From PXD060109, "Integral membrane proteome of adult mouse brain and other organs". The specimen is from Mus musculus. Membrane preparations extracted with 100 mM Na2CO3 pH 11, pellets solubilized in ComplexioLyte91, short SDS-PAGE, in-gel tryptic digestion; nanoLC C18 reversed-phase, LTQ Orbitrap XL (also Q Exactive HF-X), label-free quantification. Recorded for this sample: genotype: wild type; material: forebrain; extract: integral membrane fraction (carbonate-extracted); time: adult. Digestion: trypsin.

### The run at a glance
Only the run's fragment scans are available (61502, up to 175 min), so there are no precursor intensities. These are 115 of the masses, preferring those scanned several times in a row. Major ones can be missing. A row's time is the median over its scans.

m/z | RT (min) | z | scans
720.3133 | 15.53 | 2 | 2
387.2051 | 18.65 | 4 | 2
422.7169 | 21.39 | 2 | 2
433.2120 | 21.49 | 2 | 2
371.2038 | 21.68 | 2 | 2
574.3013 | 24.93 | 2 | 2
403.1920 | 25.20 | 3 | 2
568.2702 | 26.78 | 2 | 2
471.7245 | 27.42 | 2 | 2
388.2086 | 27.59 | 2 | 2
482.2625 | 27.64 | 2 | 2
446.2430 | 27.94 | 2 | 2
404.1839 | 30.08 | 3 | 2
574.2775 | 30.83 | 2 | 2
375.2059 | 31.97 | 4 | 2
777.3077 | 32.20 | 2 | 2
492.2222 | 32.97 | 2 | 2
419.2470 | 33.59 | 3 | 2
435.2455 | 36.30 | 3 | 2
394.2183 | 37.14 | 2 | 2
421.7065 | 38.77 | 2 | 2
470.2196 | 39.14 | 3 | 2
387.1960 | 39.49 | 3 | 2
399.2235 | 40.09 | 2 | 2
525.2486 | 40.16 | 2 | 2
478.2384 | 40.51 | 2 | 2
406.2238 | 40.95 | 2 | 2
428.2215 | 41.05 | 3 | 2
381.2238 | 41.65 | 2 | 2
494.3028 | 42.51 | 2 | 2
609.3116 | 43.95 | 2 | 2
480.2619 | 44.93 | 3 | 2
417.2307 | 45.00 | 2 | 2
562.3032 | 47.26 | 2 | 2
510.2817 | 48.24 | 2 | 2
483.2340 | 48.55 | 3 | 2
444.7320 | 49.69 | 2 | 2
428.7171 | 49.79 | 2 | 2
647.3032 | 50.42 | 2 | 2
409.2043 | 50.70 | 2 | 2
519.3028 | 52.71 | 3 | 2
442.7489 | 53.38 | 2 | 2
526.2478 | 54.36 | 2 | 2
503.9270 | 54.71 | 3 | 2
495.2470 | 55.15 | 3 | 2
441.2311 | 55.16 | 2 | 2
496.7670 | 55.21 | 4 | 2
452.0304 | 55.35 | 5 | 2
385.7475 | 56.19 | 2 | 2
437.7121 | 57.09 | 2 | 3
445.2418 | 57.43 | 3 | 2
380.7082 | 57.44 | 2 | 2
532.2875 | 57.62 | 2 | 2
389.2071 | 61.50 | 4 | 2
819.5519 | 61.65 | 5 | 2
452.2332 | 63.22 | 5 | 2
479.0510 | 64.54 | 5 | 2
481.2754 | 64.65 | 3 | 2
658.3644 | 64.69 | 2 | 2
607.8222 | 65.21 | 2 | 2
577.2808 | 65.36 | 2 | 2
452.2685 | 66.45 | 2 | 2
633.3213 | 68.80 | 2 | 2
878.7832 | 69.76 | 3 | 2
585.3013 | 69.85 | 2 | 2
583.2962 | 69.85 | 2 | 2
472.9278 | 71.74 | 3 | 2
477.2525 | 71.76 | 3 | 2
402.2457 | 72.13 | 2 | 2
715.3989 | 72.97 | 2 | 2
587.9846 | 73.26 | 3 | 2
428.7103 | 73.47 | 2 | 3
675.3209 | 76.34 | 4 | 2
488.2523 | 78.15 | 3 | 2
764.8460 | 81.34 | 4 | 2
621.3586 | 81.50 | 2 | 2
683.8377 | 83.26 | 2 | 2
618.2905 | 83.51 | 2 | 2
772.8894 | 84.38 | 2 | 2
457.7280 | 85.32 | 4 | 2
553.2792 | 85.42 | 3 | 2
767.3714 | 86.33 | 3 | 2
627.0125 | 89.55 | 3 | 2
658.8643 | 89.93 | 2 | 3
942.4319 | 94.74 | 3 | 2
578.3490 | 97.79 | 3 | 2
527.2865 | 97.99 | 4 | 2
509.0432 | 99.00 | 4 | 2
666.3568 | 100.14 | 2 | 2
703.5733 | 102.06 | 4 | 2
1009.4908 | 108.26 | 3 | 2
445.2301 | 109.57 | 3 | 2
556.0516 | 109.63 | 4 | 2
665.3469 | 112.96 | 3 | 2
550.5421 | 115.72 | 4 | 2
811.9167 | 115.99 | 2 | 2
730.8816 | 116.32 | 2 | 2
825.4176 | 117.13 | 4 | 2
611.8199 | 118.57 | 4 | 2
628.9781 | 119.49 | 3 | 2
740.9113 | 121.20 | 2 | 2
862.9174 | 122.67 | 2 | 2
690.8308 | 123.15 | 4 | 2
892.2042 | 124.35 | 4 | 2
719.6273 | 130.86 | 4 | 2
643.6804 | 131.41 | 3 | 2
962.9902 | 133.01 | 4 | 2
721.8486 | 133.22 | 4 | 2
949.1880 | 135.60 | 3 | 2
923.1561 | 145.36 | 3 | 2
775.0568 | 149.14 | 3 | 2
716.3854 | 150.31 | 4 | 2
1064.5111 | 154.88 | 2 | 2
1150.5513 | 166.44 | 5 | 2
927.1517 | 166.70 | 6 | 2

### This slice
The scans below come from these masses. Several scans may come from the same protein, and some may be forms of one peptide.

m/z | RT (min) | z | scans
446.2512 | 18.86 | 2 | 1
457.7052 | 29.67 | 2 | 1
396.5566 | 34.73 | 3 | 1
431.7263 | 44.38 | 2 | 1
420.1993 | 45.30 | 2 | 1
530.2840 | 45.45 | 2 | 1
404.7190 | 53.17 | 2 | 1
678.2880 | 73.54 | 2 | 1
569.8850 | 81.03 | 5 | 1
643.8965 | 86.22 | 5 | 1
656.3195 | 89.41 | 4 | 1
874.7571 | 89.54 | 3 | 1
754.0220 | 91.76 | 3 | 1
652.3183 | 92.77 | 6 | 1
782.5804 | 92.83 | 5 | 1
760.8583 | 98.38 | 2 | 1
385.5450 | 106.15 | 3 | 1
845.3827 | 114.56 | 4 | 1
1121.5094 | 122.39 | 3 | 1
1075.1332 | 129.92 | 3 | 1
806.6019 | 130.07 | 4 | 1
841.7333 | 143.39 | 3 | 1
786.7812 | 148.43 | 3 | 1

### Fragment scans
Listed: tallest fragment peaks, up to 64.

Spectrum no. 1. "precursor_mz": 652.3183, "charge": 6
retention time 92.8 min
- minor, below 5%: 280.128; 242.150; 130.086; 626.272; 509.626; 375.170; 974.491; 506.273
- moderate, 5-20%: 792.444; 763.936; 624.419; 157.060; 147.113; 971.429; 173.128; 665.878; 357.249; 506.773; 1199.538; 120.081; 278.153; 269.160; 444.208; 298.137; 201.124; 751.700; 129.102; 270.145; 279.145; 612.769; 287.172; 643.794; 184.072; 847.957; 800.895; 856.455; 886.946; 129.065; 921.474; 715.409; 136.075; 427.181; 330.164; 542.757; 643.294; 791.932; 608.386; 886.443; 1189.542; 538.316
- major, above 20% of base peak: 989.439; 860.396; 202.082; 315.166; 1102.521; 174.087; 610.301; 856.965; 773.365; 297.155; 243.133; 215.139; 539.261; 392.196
Likeliest peptide: TPSELHNDNFSLSTIAEGSHPNDDPSAPHKIQDPLK, 0.60
Source protein: a variant or close relative of Chondroitin sulfate proteoglycan 5 (Cspg5, Q71M36), if the peptide is right
What each peak is: 147.113 -> y1, 665.878 -> y12^2, 357.249 -> y3, 120.081 -> imm(F), 751.700 -> y21^3, 129.102 -> y1-H2O, 612.769 -> b11-H2O^2, 886.946 -> y16^2 M+1, 886.443 -> y16^2, 538.316 -> y9^2, 130.086 -> y1-NH3
Apparently also in the isolation window: NSLESYAFNMK [z=2] - 202.082 -> b2, 278.153 -> y2, 315.166 -> b3, 392.196 -> y3, 444.208 -> b4, 539.261 -> y4, 610.301 -> y5, 773.365 -> y6, 860.396 -> y7, 989.439 -> y8, 1102.521 -> y9

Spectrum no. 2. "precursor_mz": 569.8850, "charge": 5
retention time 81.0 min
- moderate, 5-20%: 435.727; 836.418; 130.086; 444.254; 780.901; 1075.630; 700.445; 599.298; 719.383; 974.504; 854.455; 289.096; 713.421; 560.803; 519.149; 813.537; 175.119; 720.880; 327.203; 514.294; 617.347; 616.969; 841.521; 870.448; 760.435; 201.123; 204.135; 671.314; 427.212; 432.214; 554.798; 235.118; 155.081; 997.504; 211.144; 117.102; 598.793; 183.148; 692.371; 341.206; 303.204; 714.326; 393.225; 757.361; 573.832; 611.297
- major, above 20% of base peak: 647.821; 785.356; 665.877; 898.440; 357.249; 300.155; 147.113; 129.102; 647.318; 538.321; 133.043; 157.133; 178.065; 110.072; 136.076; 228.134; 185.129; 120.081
Likeliest peptide: ALAHYDNIVC[+57.0215]QDDPSAPHKIQDPLK, 0.99
Source protein: Chondroitin sulfate proteoglycan 5 (Cspg5, Q71M36)
What each peak is: 785.356 -> b7, 665.877 -> y12^2, 898.440 -> b8, 357.249 -> y3, 147.113 -> y1, 129.102 -> y1-H2O, 538.321 -> y9^2, 133.043 -> imm(C(cam)), 157.133 -> a2, 110.072 -> imm(H), 136.076 -> imm(Y), 228.134 -> int(NI), 185.129 -> b2, 836.418 -> y15-NH3^2, 130.086 -> y1-NH3, 444.254 -> y12^3, 780.901 -> y14^2, 1075.630 -> y9, 719.383 -> int(PHKIQD), 289.096 -> int(C[+57.0215]Q), 713.421 -> y6, 519.149 -> int(C[+57.0215]QDD), 327.203 -> int(NIV), 617.347 -> y11^2, 616.969 -> y16^3, 841.521 -> y7, 870.448 -> a8, 671.314 -> b6, 235.118 -> int(PH), 997.504 -> b9, 211.144 -> int(PL), 183.148 -> int(PL-CO), 393.225 -> b4, 757.361 -> a7, 573.832 -> y10^2

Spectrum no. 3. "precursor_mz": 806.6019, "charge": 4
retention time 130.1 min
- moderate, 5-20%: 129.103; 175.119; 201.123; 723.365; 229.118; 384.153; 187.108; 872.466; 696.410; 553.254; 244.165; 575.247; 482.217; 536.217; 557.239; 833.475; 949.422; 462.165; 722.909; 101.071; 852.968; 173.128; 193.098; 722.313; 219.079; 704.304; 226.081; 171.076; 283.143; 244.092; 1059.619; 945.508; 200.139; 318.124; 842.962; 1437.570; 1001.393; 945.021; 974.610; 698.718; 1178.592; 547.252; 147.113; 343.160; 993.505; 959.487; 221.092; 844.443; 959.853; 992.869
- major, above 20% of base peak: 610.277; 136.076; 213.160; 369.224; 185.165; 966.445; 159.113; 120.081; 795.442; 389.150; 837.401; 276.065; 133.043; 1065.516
Likeliest peptide: SVC[+57.0215]DLFPSYC[+57.0215]HNGGQC[+57.0215]YLVENIGAFC[+57.0215]R, 0.99
Source protein: Chondroitin sulfate proteoglycan 5 (Cspg5, Q71M36)
What each peak is: 610.277 -> y5, 136.076 -> imm(Y), 213.160 -> int(LV), 185.165 -> int(LV-CO), 966.445 -> y8, 159.113 -> a2, 120.081 -> imm(F), 389.150 -> int(C[+57.0215]DL), 837.401 -> y7, 276.065 -> int(C[+57.0215]D), 133.043 -> imm(C(cam)), 1065.516 -> y9, 175.119 -> y1, 201.123 -> int(DL-CO), 723.365 -> y6, 229.118 -> int(DL), 187.108 -> b2, 553.254 -> y4, 575.247 -> b5, 482.217 -> y3, 536.217 -> int(C[+57.0215]DLF), 557.239 -> b5-H2O, 949.422 -> y8-NH3, 462.165 -> b4, 101.071 -> imm(Q), 722.313 -> b6, 704.304 -> b6-H2O, 226.081 -> int(EN-H2O), 244.092 -> int(EN), 318.124 -> y2-NH3, 1178.592 -> y10, 547.252 -> a5, 343.160 -> int(VEN)

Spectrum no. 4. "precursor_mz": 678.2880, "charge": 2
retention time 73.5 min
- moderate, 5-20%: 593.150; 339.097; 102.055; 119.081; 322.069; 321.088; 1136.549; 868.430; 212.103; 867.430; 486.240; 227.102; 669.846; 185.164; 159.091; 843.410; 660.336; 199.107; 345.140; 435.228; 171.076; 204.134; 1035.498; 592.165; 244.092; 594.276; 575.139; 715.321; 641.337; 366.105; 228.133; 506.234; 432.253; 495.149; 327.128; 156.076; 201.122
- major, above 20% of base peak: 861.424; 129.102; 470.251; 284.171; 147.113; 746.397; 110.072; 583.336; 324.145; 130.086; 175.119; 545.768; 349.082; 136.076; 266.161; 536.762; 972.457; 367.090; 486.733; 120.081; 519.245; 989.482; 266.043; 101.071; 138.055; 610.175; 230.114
Likeliest peptide: C[+47.9847]NTQDYIWHK, 0.85
Source protein: Chondroitin sulfate proteoglycan 5 (Cspg5, Q71M36)
What each peak is: 861.424 -> y6, 129.102 -> y1-H2O, 470.251 -> y3, 284.171 -> y2, 147.113 -> y1, 746.397 -> y5, 110.072 -> imm(H), 583.336 -> y4, 324.145 -> int(WH), 130.086 -> y1-NH3, 545.768 -> y8^2, 349.082 -> b3-H2O, 136.076 -> imm(Y), 266.161 -> y2-H2O, 536.762 -> y8-H2O^2, 972.457 -> y7-NH3, 367.090 -> b3, 486.733 -> y7-NH3^2, 989.482 -> y7, 266.043 -> b2, 101.071 -> imm(Q), 610.175 -> b5, 230.114 -> int(TQ), 593.150 -> b5-NH3, 339.097 -> a3, 212.103 -> int(TQ-H2O), 486.240 -> y7-H2O^2, 159.091 -> imm(W), 843.410 -> y6-H2O, 345.140 -> int(TQD), 592.165 -> b5-H2O, 244.092 -> int(QD), 594.276 -> y9-NH3^2, 495.149 -> b4, 327.128 -> int(TQD-H2O)

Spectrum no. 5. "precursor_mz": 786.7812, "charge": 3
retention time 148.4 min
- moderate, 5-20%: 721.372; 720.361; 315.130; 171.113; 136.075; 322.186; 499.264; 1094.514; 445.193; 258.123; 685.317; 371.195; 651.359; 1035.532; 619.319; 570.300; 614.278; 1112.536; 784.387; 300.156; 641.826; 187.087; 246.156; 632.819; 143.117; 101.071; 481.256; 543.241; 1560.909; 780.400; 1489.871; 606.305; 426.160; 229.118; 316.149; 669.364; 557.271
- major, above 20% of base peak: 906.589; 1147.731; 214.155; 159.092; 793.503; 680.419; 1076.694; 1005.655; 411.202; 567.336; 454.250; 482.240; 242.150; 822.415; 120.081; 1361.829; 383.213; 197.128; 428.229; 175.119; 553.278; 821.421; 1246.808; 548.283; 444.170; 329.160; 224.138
Likeliest peptide: QLWAAVEAQDVAAVLLLLAHAR, 0.99
Source protein: Arf-GAP with GTPase, ANK repeat and PH domain-containing protein 2 (Agap2, Q3UHD9)
What each peak is: 906.589 -> y8, 1147.731 -> y11, 214.155 -> a2, 159.092 -> imm(W), 793.503 -> y7, 680.419 -> y6, 1076.694 -> y10, 1005.655 -> y9, 411.202 -> b3-NH3, 567.336 -> y5, 454.250 -> y4, 482.240 -> b4-NH3, 242.150 -> b2, 1361.829 -> y13, 383.213 -> y3, 428.229 -> b3, 175.119 -> y1, 553.278 -> b5-NH3, 1246.808 -> y12, 444.170 -> int(EAQD), 329.160 -> int(WAA), 224.138 -> b2-H2O, 315.130 -> int(AQD), 171.113 -> int(AV), 499.264 -> b4, 1094.514 -> b10-H2O, 258.123 -> int(WA), 651.359 -> b6-H2O, 570.300 -> b5, 1112.536 -> b10, 300.156 -> int(AVE), 246.156 -> y2, 143.117 -> int(AV-CO), 101.071 -> a1, 481.256 -> b4-H2O, 1560.909 -> y15, 780.400 -> b7-H2O, 1489.871 -> y14, 229.118 -> int(VE), 669.364 -> b6
Apparently also in the isolation window: SDIEILM[+15.9949]EFLLNVTTAPEFR [z=3] - 316.149 -> b3, 322.186 -> y2, 445.193 -> b4, 548.283 -> y4, 619.319 -> y5

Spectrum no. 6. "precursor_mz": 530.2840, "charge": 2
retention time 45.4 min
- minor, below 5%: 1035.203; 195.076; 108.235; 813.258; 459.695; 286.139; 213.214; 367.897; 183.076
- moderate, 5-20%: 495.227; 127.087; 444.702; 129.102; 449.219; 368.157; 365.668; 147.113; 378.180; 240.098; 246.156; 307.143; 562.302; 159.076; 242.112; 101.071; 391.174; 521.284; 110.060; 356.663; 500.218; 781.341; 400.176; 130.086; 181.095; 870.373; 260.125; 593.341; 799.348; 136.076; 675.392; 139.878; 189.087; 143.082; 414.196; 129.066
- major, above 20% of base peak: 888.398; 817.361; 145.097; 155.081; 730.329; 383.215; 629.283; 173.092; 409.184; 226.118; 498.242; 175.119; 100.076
Likeliest peptide: QQQLLAAC[+57.0215]K, 0.90
Source protein: Arf-GAP with GTPase, ANK repeat and PH domain-containing protein 2 (Agap2, Q3UHD9)
What each peak is: 129.102 -> y1-H2O, 449.219 -> y4, 368.157 -> b3-NH3, 147.113 -> y1, 378.180 -> y3, 240.098 -> b2-NH3, 307.143 -> y2, 562.302 -> y5, 101.071 -> a1, 521.284 -> parent-H2O^2, 130.086 -> y1-NH3, 593.341 -> b5-H2O, 675.392 -> y6

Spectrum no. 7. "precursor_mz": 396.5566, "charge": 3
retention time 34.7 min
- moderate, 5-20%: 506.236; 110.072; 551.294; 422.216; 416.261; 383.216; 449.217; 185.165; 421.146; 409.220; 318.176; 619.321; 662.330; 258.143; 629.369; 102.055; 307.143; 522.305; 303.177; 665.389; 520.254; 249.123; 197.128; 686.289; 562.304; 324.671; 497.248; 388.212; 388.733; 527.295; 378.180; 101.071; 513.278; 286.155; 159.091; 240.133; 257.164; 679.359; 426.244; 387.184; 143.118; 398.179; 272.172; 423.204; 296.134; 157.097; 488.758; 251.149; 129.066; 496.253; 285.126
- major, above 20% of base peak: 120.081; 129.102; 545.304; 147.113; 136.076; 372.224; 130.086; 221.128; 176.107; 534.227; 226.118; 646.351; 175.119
Compared with scan 6, this peptide measures about 128.09 Da heavier. The peaks in common include scan 6's y1, y2, y3, y4 and y5.
Likeliest peptide: KQQQLLAAC[+57.0215]K, 0.99
Source protein: Arf-GAP with GTPase, ANK repeat and PH domain-containing protein 2 (Agap2, Q3UHD9)
What each peak is: 120.081 -> b2-H2O^2, 129.102 -> y1-H2O, 147.113 -> y1, 130.086 -> y1-NH3, 449.217 -> y4, 307.143 -> y2, 562.304 -> y5, 378.180 -> y3, 101.071 -> imm(Q), 513.278 -> b4, 240.133 -> b2-NH3, 257.164 -> b2, 496.253 -> b4-NH3

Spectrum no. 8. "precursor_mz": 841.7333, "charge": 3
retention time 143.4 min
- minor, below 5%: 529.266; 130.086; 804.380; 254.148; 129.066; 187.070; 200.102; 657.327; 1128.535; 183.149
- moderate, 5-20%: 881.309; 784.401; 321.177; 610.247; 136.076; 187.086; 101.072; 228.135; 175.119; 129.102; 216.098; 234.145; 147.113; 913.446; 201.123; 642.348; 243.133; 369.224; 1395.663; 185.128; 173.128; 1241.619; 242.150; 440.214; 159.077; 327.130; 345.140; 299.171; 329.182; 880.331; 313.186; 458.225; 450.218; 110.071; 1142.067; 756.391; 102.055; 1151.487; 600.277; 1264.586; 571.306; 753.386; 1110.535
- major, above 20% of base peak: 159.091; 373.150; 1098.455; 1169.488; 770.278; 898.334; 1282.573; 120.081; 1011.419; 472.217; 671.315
Likeliest peptide: DAWVQAIESQILASLQC[+57.0215]C[+57.0215]ESSK, 0.99
Source protein: Arf-GAP with GTPase, ANK repeat and PH domain-containing protein 2 (Agap2, Q3UHD9)
What each peak is: 159.091 -> imm(W), 373.150 -> b3, 1098.455 -> y9, 1169.488 -> y10, 770.278 -> y6, 898.334 -> y7, 1282.573 -> y11, 1011.419 -> y8, 472.217 -> b4, 671.315 -> b6, 881.309 -> y7-NH3, 784.401 -> b7, 321.177 -> y3, 610.247 -> y5, 101.072 -> imm(Q), 228.135 -> int(VQ), 129.102 -> y1-H2O, 216.098 -> int(SQ), 234.145 -> y2, 147.113 -> y1, 913.446 -> b8, 201.123 -> int(SL), 243.133 -> int(IE), 1395.663 -> y12, 185.128 -> int(AI), 173.128 -> int(SL-CO), 1241.619 -> b11, 242.150 -> int(QI), 159.077 -> a2, 327.130 -> int(ESQ-H2O), 345.140 -> int(ESQ), 299.171 -> int(VQA), 329.182 -> int(SQI), 880.331 -> y7-H2O, 313.186 -> int(QAI), 458.225 -> int(IESQ), 450.218 -> y4, 102.055 -> imm(E), 1151.487 -> y10-H2O, 600.277 -> b5, 1264.586 -> y11-H2O, 1110.535 -> b10-H2O, 130.086 -> y1-NH3, 187.070 -> b2, 200.102 -> int(QA), 1128.535 -> b10

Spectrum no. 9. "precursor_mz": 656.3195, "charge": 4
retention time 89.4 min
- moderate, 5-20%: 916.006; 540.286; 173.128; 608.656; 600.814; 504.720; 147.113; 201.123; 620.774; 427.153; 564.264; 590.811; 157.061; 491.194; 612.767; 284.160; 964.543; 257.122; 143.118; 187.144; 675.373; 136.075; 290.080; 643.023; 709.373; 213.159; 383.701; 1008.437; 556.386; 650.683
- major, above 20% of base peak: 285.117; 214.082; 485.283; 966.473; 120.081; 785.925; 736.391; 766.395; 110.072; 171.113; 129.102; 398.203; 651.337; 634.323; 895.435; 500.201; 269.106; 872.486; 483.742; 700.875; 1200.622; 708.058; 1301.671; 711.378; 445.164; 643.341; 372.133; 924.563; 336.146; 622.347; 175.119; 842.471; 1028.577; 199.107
Likeliest peptide: TPSELHNDNFSLSTIAEGSHPNVR, 0.99
Source protein: Chondroitin sulfate proteoglycan 5 (Cspg5, Q71M36)
What each peak is: 485.283 -> y4, 966.473 -> y9, 120.081 -> imm(F), 766.395 -> y7, 110.072 -> imm(H), 171.113 -> a2, 634.323 -> y12^2, 895.435 -> y8, 483.742 -> y9^2, 622.347 -> y5, 175.119 -> y1, 199.107 -> b2, 540.286 -> y10^2, 504.720 -> b9^2, 590.811 -> y11^2, 612.767 -> b11-H2O^2, 709.373 -> y6, 383.701 -> y7^2, 1008.437 -> b9

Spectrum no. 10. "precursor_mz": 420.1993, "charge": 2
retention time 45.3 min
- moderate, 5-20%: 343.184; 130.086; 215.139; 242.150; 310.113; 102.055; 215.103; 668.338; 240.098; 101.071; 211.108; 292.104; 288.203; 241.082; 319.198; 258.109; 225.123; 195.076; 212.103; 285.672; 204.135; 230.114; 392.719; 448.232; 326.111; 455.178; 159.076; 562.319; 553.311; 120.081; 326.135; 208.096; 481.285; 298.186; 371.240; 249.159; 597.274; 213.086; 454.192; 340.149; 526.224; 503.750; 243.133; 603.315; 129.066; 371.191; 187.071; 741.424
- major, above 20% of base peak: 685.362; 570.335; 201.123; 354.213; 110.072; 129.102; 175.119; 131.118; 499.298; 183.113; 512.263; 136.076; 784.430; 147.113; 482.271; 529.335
Likeliest peptide: IEASLC[+47.9847]R, 0.40
Source protein: Guanine nucleotide-binding protein G(I)/G(S)/G(O) subunit gamma-3 (Gng3, P63216), if the peptide is right
What each peak is: 175.119 -> y1, 215.139 -> a2, 102.055 -> imm(E), 225.123 -> b2-H2O, 326.111 -> y2, 597.274 -> y5, 526.224 -> y4, 243.133 -> b2

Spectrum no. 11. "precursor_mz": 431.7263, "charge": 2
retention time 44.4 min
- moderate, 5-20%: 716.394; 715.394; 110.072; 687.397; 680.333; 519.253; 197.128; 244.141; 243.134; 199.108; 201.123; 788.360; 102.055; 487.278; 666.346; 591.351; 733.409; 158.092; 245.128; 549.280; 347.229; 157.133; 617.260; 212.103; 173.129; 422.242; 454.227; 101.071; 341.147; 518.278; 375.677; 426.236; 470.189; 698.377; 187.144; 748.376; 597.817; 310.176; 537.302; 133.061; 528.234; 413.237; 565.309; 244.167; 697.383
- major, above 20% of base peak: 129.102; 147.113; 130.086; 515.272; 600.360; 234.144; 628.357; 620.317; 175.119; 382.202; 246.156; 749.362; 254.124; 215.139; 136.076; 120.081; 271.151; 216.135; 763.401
Likeliest peptide: IEASLC[+71.0371]R, 0.30
Source protein: Guanine nucleotide-binding protein G(I)/G(S)/G(O) subunit gamma-3 (Gng3, P63216), if the peptide is right
What each peak is: 620.317 -> y5, 175.119 -> y1, 749.362 -> y6, 215.139 -> a2, 243.134 -> b2, 102.055 -> imm(E), 158.092 -> y1-NH3, 549.280 -> y4

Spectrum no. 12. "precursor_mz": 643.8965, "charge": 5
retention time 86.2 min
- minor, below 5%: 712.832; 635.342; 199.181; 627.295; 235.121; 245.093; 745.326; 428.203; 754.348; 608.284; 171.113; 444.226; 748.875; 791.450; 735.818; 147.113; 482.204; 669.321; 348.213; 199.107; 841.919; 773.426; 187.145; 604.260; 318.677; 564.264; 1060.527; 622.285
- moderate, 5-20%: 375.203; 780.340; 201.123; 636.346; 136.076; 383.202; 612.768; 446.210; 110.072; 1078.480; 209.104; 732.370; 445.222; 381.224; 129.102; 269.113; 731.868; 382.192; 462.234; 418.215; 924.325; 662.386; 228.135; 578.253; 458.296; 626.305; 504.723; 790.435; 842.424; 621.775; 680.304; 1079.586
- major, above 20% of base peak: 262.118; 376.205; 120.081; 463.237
Likeliest peptide: TPSELHNDNFSLSTIAEGSHPN[+0.9840]DDPSAPHK, 0.80
Source protein: a variant or close relative of Chondroitin sulfate proteoglycan 5 (Cspg5, Q71M36), if the peptide is right
What each peak is: 120.081 -> imm(F), 780.340 -> y15^2, 636.346 -> y6, 612.768 -> b11-H2O^2, 110.072 -> imm(H), 1078.480 -> y10, 381.224 -> y3, 129.102 -> y1-H2O, 462.234 -> int(NFSL), 578.253 -> b10^2, 504.723 -> b9^2, 621.775 -> b11^2, 680.304 -> y13^2, 712.832 -> b13-H2O^2, 171.113 -> a2, 735.818 -> y14-H2O^2, 147.113 -> y1, 199.107 -> b2, 318.677 -> y6^2

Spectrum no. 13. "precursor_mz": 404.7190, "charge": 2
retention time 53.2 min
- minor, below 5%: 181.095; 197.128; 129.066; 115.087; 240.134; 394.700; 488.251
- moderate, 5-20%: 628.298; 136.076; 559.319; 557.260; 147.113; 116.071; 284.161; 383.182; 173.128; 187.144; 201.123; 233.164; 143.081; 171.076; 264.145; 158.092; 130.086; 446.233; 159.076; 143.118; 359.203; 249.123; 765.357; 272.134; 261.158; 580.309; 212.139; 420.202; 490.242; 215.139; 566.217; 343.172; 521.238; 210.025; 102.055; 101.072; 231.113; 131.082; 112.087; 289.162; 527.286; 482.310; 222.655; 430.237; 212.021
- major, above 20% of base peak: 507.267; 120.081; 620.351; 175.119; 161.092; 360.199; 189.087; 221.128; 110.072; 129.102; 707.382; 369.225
Likeliest peptide: TSLFANR, 0.99
Source protein: Arf-GAP with GTPase, ANK repeat and PH domain-containing protein 2 (Agap2, Q3UHD9)
What each peak is: 507.267 -> y4, 120.081 -> imm(F), 620.351 -> y5, 175.119 -> y1, 161.092 -> a2, 360.199 -> y3, 189.087 -> b2, 707.382 -> y6, 284.161 -> b3-H2O, 173.128 -> int(SL-CO), 201.123 -> int(SL), 233.164 -> int(LF-CO), 171.076 -> b2-H2O, 158.092 -> y1-NH3, 272.134 -> y2-NH3, 261.158 -> int(LF), 490.242 -> y4-NH3, 343.172 -> y3-NH3, 112.087 -> imm(R-NH3), 289.162 -> y2

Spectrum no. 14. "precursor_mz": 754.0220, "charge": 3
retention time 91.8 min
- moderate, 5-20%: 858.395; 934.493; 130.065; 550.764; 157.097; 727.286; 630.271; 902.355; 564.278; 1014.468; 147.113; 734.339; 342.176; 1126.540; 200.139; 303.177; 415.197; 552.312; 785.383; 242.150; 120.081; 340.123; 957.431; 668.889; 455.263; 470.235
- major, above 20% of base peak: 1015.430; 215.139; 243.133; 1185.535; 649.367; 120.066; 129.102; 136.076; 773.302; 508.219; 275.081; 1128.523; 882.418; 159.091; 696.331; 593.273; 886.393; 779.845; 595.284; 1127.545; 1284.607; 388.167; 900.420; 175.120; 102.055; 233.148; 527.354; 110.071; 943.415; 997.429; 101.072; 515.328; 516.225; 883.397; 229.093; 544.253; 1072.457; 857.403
Likeliest peptide: LEGGKGDQDDLGVNC[+57.0215]LQNNLT, 0.99
Source protein: Chondroitin sulfate proteoglycan 5 (Cspg5, Q71M36)
What each peak is: 1015.430 -> b10, 215.139 -> a2, 243.133 -> b2, 1185.535 -> b12, 120.066 -> y1, 508.219 -> b10^2, 1128.523 -> b11, 593.273 -> b12^2, 779.845 -> b15^2, 1284.607 -> b13, 388.167 -> int(NC[+57.0215]L), 900.420 -> b9, 102.055 -> y1-H2O, 233.148 -> y2, 997.429 -> b10-H2O, 101.072 -> imm(Q), 516.225 -> int(NC[+57.0215]LQ), 1014.468 -> b19^2, 342.176 -> int(NNL), 785.383 -> b8, 957.431 -> b18^2, 470.235 -> int(LQNN)

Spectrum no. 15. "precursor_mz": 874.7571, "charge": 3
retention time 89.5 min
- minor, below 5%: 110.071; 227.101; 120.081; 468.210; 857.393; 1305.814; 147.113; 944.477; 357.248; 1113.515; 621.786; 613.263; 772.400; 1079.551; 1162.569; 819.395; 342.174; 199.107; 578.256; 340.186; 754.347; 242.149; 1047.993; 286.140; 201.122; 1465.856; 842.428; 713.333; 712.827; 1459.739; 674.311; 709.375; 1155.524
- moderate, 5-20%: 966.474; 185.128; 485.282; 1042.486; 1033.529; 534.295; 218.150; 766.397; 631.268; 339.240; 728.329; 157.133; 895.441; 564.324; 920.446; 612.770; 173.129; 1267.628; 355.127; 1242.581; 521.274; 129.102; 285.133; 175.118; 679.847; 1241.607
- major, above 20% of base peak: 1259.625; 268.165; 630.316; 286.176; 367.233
The same neutral mass as scan 9, at another charge and at about the same time. Recurring here: that scan's b2, y1, y4, y6, y7, y8 and y9.
Likeliest peptide: TPSELHNDNFSLSTIAEGSHPNVR, 0.99
Source protein: Chondroitin sulfate proteoglycan 5 (Cspg5, Q71M36)
What each peak is: 966.474 -> y9, 485.282 -> y4, 766.397 -> y7, 895.441 -> y8, 612.770 -> b11-H2O^2, 1267.628 -> y12, 175.118 -> y1, 110.071 -> imm(H), 120.081 -> imm(F), 613.263 -> b11-NH3^2, 1079.551 -> y10, 199.107 -> b2, 578.256 -> b10^2, 1047.993 -> y19^2, 286.140 -> b3, 713.333 -> b13-H2O^2 M+1, 712.827 -> b13-H2O^2, 709.375 -> y6, 1155.524 -> b10

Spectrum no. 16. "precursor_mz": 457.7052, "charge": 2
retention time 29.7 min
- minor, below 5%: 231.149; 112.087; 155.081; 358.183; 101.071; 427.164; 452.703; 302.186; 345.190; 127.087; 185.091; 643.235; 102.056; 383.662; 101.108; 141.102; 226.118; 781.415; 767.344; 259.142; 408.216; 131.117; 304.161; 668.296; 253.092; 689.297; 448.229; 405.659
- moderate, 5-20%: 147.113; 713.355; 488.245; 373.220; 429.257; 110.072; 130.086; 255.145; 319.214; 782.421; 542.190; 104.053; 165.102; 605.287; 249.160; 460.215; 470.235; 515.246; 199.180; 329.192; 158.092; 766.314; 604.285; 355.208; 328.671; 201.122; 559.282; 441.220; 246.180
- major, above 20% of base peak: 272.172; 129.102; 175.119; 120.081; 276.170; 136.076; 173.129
Likeliest peptide: KFC[+47.9847]DTPR, 0.90
Source protein: Chondroitin sulfate proteoglycan 5 (Cspg5, Q71M36)
What each peak is: 272.172 -> y2, 175.119 -> y1, 120.081 -> imm(F), 276.170 -> b2, 488.245 -> y4, 373.220 -> y3, 255.145 -> y2-NH3, 542.190 -> b4, 470.235 -> y4-H2O, 158.092 -> y1-NH3, 355.208 -> y3-H2O, 112.087 -> imm(R-NH3), 427.164 -> b3, 643.235 -> b5, 101.108 -> a1, 259.142 -> b2-NH3

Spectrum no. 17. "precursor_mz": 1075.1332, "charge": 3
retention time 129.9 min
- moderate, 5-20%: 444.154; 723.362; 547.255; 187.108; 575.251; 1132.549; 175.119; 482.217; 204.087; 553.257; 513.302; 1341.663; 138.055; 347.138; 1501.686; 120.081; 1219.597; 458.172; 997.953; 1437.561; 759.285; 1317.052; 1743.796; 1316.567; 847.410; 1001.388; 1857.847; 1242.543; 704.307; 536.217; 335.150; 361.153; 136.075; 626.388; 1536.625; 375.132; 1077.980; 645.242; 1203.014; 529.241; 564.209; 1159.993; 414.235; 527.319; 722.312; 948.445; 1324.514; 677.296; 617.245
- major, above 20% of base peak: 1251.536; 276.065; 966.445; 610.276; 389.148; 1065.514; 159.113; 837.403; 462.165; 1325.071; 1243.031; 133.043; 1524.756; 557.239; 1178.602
Same neutral mass as scan 3, in a different charge state and at about the same time. The peaks in common include that scan's y3, y4, y5, y6, y7, y8, y9 and y10.
Likeliest peptide: SVC[+57.0215]DLFPSYC[+57.0215]HNGGQC[+57.0215]YLVENIGAFC[+57.0215]R, 0.99
Source protein: Chondroitin sulfate proteoglycan 5 (Cspg5, Q71M36)
What each peak is: 1251.536 -> y21^2, 276.065 -> int(C[+57.0215]D), 966.445 -> y8, 610.276 -> y5, 389.148 -> int(C[+57.0215]DL), 1065.514 -> y9, 159.113 -> a2, 837.403 -> y7, 462.165 -> b4, 1325.071 -> y22^2, 1243.031 -> y21-NH3^2, 133.043 -> imm(C(cam)), 557.239 -> b5-H2O, 1178.602 -> y10, 444.154 -> b4-H2O, 723.362 -> y6, 547.255 -> a5, 187.108 -> b2, 575.251 -> b5, 175.119 -> y1, 482.217 -> y3, 553.257 -> y4, 1341.663 -> y11, 347.138 -> b3, 1501.686 -> y12, 120.081 -> imm(F), 997.953 -> y17^2, 759.285 -> int(PSYC[+57.0215]HN), 1743.796 -> y15, 1316.567 -> y22-NH3^2, 1857.847 -> y16, 1242.543 -> y21-H2O^2, 704.307 -> b6-H2O, 536.217 -> int(C[+57.0215]DLF), 335.150 -> y2, 136.075 -> imm(Y), 375.132 -> int(VC[+57.0215]D), 645.242 -> int(PSYC[+57.0215]H), 1203.014 -> y20^2, 722.312 -> b6, 948.445 -> y8-H2O

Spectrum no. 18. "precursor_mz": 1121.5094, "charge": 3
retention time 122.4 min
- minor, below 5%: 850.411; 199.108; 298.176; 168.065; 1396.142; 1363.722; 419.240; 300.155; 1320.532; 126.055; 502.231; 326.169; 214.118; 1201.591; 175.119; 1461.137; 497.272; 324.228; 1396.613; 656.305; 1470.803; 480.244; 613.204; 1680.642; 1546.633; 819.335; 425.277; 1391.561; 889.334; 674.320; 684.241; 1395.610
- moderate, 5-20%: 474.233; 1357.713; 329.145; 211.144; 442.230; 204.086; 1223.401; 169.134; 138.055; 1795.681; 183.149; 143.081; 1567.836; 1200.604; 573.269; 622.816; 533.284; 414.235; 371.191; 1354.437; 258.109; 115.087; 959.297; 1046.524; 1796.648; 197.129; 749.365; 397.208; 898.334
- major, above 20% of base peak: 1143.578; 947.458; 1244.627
Likeliest peptide: AAADLMTYC[+57.0215]DAHAC[+57.0215]EDPLITPVPTSENPFR, 0.99
Source protein: Guanine nucleotide-binding protein G(I)/G(S)/G(O) subunit gamma-3 (Gng3, P63216)
What each peak is: 1143.578 -> y10, 947.458 -> y8, 1244.627 -> y11, 474.233 -> y8^2, 1357.713 -> y12, 329.145 -> b4, 211.144 -> int(PL), 442.230 -> b5, 169.134 -> int(PV-CO), 1795.681 -> b16, 183.149 -> int(PL-CO), 143.081 -> b2, 1567.836 -> y14, 573.269 -> b6, 622.816 -> y11^2, 533.284 -> y4, 414.235 -> a5, 371.191 -> int(AADL), 258.109 -> int(AAD), 115.087 -> a2, 1046.524 -> y9, 197.129 -> int(PV), 898.334 -> b16^2, 850.411 -> y7, 199.108 -> int(TP), 298.176 -> int(TPV), 419.240 -> y3, 300.155 -> int(ADL), 1320.532 -> b12, 326.169 -> int(DPL), 214.118 -> b3, 175.119 -> y1, 1461.137 -> y25^2, 324.228 -> int(PLI), 656.305 -> b7-H2O, 1470.803 -> y13, 1680.642 -> b15, 425.277 -> int(PLIT), 1391.561 -> b13, 889.334 -> b16-H2O^2, 674.320 -> b7

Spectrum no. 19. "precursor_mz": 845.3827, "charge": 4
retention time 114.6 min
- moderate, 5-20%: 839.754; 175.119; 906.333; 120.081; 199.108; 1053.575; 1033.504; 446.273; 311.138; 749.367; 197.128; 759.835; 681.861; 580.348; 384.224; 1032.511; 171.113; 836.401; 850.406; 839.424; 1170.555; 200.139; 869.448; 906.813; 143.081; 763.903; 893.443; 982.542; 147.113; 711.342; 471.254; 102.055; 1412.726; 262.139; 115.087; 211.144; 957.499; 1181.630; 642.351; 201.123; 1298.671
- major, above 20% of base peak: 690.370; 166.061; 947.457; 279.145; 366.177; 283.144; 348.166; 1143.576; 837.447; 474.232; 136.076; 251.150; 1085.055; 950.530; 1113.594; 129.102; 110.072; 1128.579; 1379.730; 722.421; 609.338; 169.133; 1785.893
Relative to scan 18, the neutral mass is about 16.00 Da heavier. Shared peaks include that scan's b2, y1, y7, y8, y8^2 and y10. Shifted by that mass, divided by the ion's charge: scan 18's b16^2 to 906.333.
Likeliest peptide: AAADLM[+15.9949]TYC[+57.0215]DAHAC[+57.0215]EDPLITPVPTSENPFR, 0.60
Source protein: Guanine nucleotide-binding protein G(I)/G(S)/G(O) subunit gamma-3 (Gng3, P63216), if the peptide is right
What each peak is: 947.457 -> y8, 366.177 -> y6-H2O^2, 1143.576 -> y10, 474.232 -> y8^2, 136.076 -> imm(Y), 110.072 -> imm(H), 175.119 -> y1, 906.333 -> b16^2, 120.081 -> imm(F), 311.138 -> b4-H2O, 850.406 -> y7, 143.081 -> b2, 102.055 -> imm(E), 115.087 -> a2

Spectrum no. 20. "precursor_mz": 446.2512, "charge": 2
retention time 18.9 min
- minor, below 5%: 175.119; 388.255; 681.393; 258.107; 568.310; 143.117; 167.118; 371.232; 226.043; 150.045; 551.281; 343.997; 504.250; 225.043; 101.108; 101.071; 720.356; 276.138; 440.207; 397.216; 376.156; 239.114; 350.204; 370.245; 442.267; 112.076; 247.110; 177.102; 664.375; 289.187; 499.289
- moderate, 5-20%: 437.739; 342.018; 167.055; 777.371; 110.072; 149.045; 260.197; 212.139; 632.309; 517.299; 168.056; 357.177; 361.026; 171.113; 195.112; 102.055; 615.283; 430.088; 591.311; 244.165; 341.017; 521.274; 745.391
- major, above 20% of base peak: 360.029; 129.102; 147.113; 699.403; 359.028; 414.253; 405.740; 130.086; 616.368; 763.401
Likeliest peptide: KM[+15.9949]VEQLK, 0.99
Source protein: Guanine nucleotide-binding protein G(I)/G(S)/G(O) subunit gamma-3 (Gng3, P63216)
What each peak is: 129.102 -> y1-H2O, 147.113 -> y1, 699.403 -> y6-CH4SO, 414.253 -> parent-CH4SO^2, 130.086 -> y1-NH3, 616.368 -> y5, 763.401 -> y6, 437.739 -> parent-NH3^2, 260.197 -> y2, 212.139 -> b2-CH4SO, 632.309 -> b5, 517.299 -> y4, 357.177 -> int(VEQ), 102.055 -> imm(E), 615.283 -> b5-NH3, 745.391 -> b6, 388.255 -> y3, 681.393 -> b6-CH4SO, 568.310 -> b5-CH4SO, 371.232 -> y3-NH3, 504.250 -> b4, 101.108 -> a1, 101.071 -> imm(Q), 276.138 -> b2, 376.156 -> int(M[+15.9949]VE), 370.245 -> y3-H2O, 499.289 -> y4-H2O
Apparently also in the isolation window: LGESTNAAK [z=2] - 171.113 -> b2, 289.187 -> y3, 591.311 -> y6, 720.356 -> y7, 777.371 -> y8

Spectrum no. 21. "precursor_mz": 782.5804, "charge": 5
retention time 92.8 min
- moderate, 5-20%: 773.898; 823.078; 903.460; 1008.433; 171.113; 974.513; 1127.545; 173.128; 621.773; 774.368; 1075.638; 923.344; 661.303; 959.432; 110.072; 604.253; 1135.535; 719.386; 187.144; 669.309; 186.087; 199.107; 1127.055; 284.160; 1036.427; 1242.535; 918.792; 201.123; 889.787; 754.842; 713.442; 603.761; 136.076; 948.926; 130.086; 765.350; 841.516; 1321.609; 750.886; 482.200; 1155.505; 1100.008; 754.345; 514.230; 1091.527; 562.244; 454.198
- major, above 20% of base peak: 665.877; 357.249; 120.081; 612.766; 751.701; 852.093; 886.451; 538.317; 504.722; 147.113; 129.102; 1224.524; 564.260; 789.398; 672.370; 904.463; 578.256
Likeliest peptide: TPSELHNDNFSLSTIAEGSHPNDDPSAPHKIQDPLK, 0.90
Source protein: a variant or close relative of Chondroitin sulfate proteoglycan 5 (Cspg5, Q71M36)
What each peak is: 665.877 -> y12^2, 357.249 -> y3, 120.081 -> imm(F), 612.766 -> b11-H2O^2, 751.701 -> y21^3, 852.093 -> y24^3, 886.451 -> y16^2, 538.317 -> y9^2, 504.722 -> b9^2, 147.113 -> y1, 129.102 -> y1-H2O, 1224.524 -> b11-H2O, 789.398 -> y22^3, 578.256 -> b10^2, 823.078 -> y23^3, 1008.433 -> b9, 171.113 -> a2, 173.128 -> int(SL-CO), 621.773 -> b11^2, 110.072 -> imm(H), 719.386 -> int(PHKIQD), 669.309 -> b12-H2O^2, 199.107 -> b2, 1127.055 -> y21^2, 1242.535 -> b11, 918.792 -> y26^3, 201.123 -> int(SL), 889.787 -> y25^3, 948.926 -> b18-NH3^2, 130.086 -> y1-NH3, 841.516 -> y7, 1155.505 -> b10, 1091.527 -> y20^2

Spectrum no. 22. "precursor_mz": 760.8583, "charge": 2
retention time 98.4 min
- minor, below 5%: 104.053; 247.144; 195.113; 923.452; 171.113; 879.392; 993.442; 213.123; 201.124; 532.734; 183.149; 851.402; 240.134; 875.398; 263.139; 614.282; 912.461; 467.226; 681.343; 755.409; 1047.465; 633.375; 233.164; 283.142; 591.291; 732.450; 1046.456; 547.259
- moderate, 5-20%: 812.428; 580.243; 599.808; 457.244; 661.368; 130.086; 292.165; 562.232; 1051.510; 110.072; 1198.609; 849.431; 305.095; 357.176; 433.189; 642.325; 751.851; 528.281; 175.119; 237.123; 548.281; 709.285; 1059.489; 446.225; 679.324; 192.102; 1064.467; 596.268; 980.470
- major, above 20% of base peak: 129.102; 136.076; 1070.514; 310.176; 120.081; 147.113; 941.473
Likeliest peptide: no confident match

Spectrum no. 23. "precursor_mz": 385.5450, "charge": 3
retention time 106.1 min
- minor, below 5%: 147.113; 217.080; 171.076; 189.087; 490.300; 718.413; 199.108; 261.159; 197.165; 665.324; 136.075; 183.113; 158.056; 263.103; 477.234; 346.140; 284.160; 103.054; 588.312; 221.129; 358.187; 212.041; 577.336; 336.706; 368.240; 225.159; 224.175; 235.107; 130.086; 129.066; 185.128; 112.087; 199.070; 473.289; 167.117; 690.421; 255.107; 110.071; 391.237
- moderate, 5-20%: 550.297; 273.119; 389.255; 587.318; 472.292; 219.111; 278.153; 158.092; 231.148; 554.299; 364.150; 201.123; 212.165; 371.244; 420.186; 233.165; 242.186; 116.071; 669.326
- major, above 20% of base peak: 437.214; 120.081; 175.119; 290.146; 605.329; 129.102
Likeliest peptide: KLFTDLFDR, 0.99
Source protein: Casein kinase I isoform gamma-3 (Csnk1g3, Q8C4X2) (or a close relative)
What each peak is: 437.214 -> y3, 120.081 -> imm(F), 175.119 -> y1, 290.146 -> y2, 605.329 -> b5, 550.297 -> y4, 273.119 -> y2-NH3, 389.255 -> b3, 587.318 -> b5-H2O, 472.292 -> b4-H2O, 219.111 -> y3^2, 158.092 -> y1-NH3, 364.150 -> int(FTD), 371.244 -> b3-H2O, 420.186 -> y3-NH3, 233.165 -> int(LF-CO), 242.186 -> b2, 217.080 -> int(TD), 189.087 -> int(TD-CO), 490.300 -> b4, 718.413 -> b6, 261.159 -> int(LF), 665.324 -> y5, 263.103 -> int(FD), 477.234 -> int(LFTD), 346.140 -> int(FTD-H2O), 577.336 -> a5, 225.159 -> b2-NH3, 224.175 -> b2-H2O, 235.107 -> int(FD-CO), 112.087 -> imm(R-NH3), 199.070 -> int(TD-H2O), 690.421 -> a6

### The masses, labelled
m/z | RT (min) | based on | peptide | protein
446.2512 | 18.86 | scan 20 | KM[+15.9949]VEQLK | Gng3
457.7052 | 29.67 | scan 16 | KFC[+47.9847]DTPR | Cspg5
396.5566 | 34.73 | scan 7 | KQQQLLAAC[+57.0215]K | Agap2
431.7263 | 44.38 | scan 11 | IEASLC[+71.0371]R (only a guess) | Gng3, if the peptide is right
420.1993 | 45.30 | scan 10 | IEASLC[+47.9847]R (only a guess) | Gng3, if the peptide is right
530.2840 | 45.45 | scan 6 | QQQLLAAC[+57.0215]K | Agap2
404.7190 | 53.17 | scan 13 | TSLFANR | Agap2
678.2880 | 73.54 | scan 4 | C[+47.9847]NTQDYIWHK | Cspg5
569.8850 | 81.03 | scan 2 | ALAHYDNIVC[+57.0215]QDDPSAPHKIQDPLK | Cspg5
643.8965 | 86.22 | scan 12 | TPSELHNDNFSLSTIAEGSHPN[+0.9840]DDPSAPHK (uncertain) | a variant or close relative of Cspg5, if the peptide is right
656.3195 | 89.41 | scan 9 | TPSELHNDNFSLSTIAEGSHPNVR | Cspg5
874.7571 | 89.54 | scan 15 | TPSELHNDNFSLSTIAEGSHPNVR | Cspg5
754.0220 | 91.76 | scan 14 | LEGGKGDQDDLGVNC[+57.0215]LQNNLT | Cspg5
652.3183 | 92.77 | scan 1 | TPSELHNDNFSLSTIAEGSHPNDDPSAPHKIQDPLK (uncertain) | a variant or close relative of Cspg5, if the peptide is right
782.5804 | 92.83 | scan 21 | TPSELHNDNFSLSTIAEGSHPNDDPSAPHKIQDPLK | a variant or close relative of Cspg5
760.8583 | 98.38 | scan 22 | not assigned | -
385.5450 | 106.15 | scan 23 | KLFTDLFDR | Csnk1g3 (or a close relative)
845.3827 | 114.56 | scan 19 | AAADLM[+15.9949]TYC[+57.0215]DAHAC[+57.0215]EDPLITPVPTSENPFR (uncertain) | Gng3, if the peptide is right
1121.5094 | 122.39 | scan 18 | AAADLMTYC[+57.0215]DAHAC[+57.0215]EDPLITPVPTSENPFR | Gng3
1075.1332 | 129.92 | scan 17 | SVC[+57.0215]DLFPSYC[+57.0215]HNGGQC[+57.0215]YLVENIGAFC[+57.0215]R | Cspg5
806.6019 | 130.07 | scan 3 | SVC[+57.0215]DLFPSYC[+57.0215]HNGGQC[+57.0215]YLVENIGAFC[+57.0215]R | Cspg5
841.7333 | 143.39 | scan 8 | DAWVQAIESQILASLQC[+57.0215]C[+57.0215]ESSK | Agap2
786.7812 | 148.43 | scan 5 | QLWAAVEAQDVAAVLLLLAHAR | Agap2

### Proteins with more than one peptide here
- Scans 2, 3, 4, 9, 14, 15, 16, 17 and 21: 7 peptides of Chondroitin sulfate proteoglycan 5 (Cspg5, Q71M36) or of its close relatives. Scans 1 and 12 may belong here too.
- Scans 5, 6, 7, 8 and 13: 5 peptides of Arf-GAP with GTPase, ANK repeat and PH domain-containing protein 2 (Agap2, Q3UHD9). These scans cover residues 565-574, 641-647, 893-914 and 1051-1072 of its 1186 residues.
- Scans 18 and 20: 2 peptides of Guanine nucleotide-binding protein G(I)/G(S)/G(O) subunit gamma-3 (Gng3, P63216). These scans cover residues 18-24 and 37-66 of its 75 residues. Scans 10, 11 and 19 may belong here too.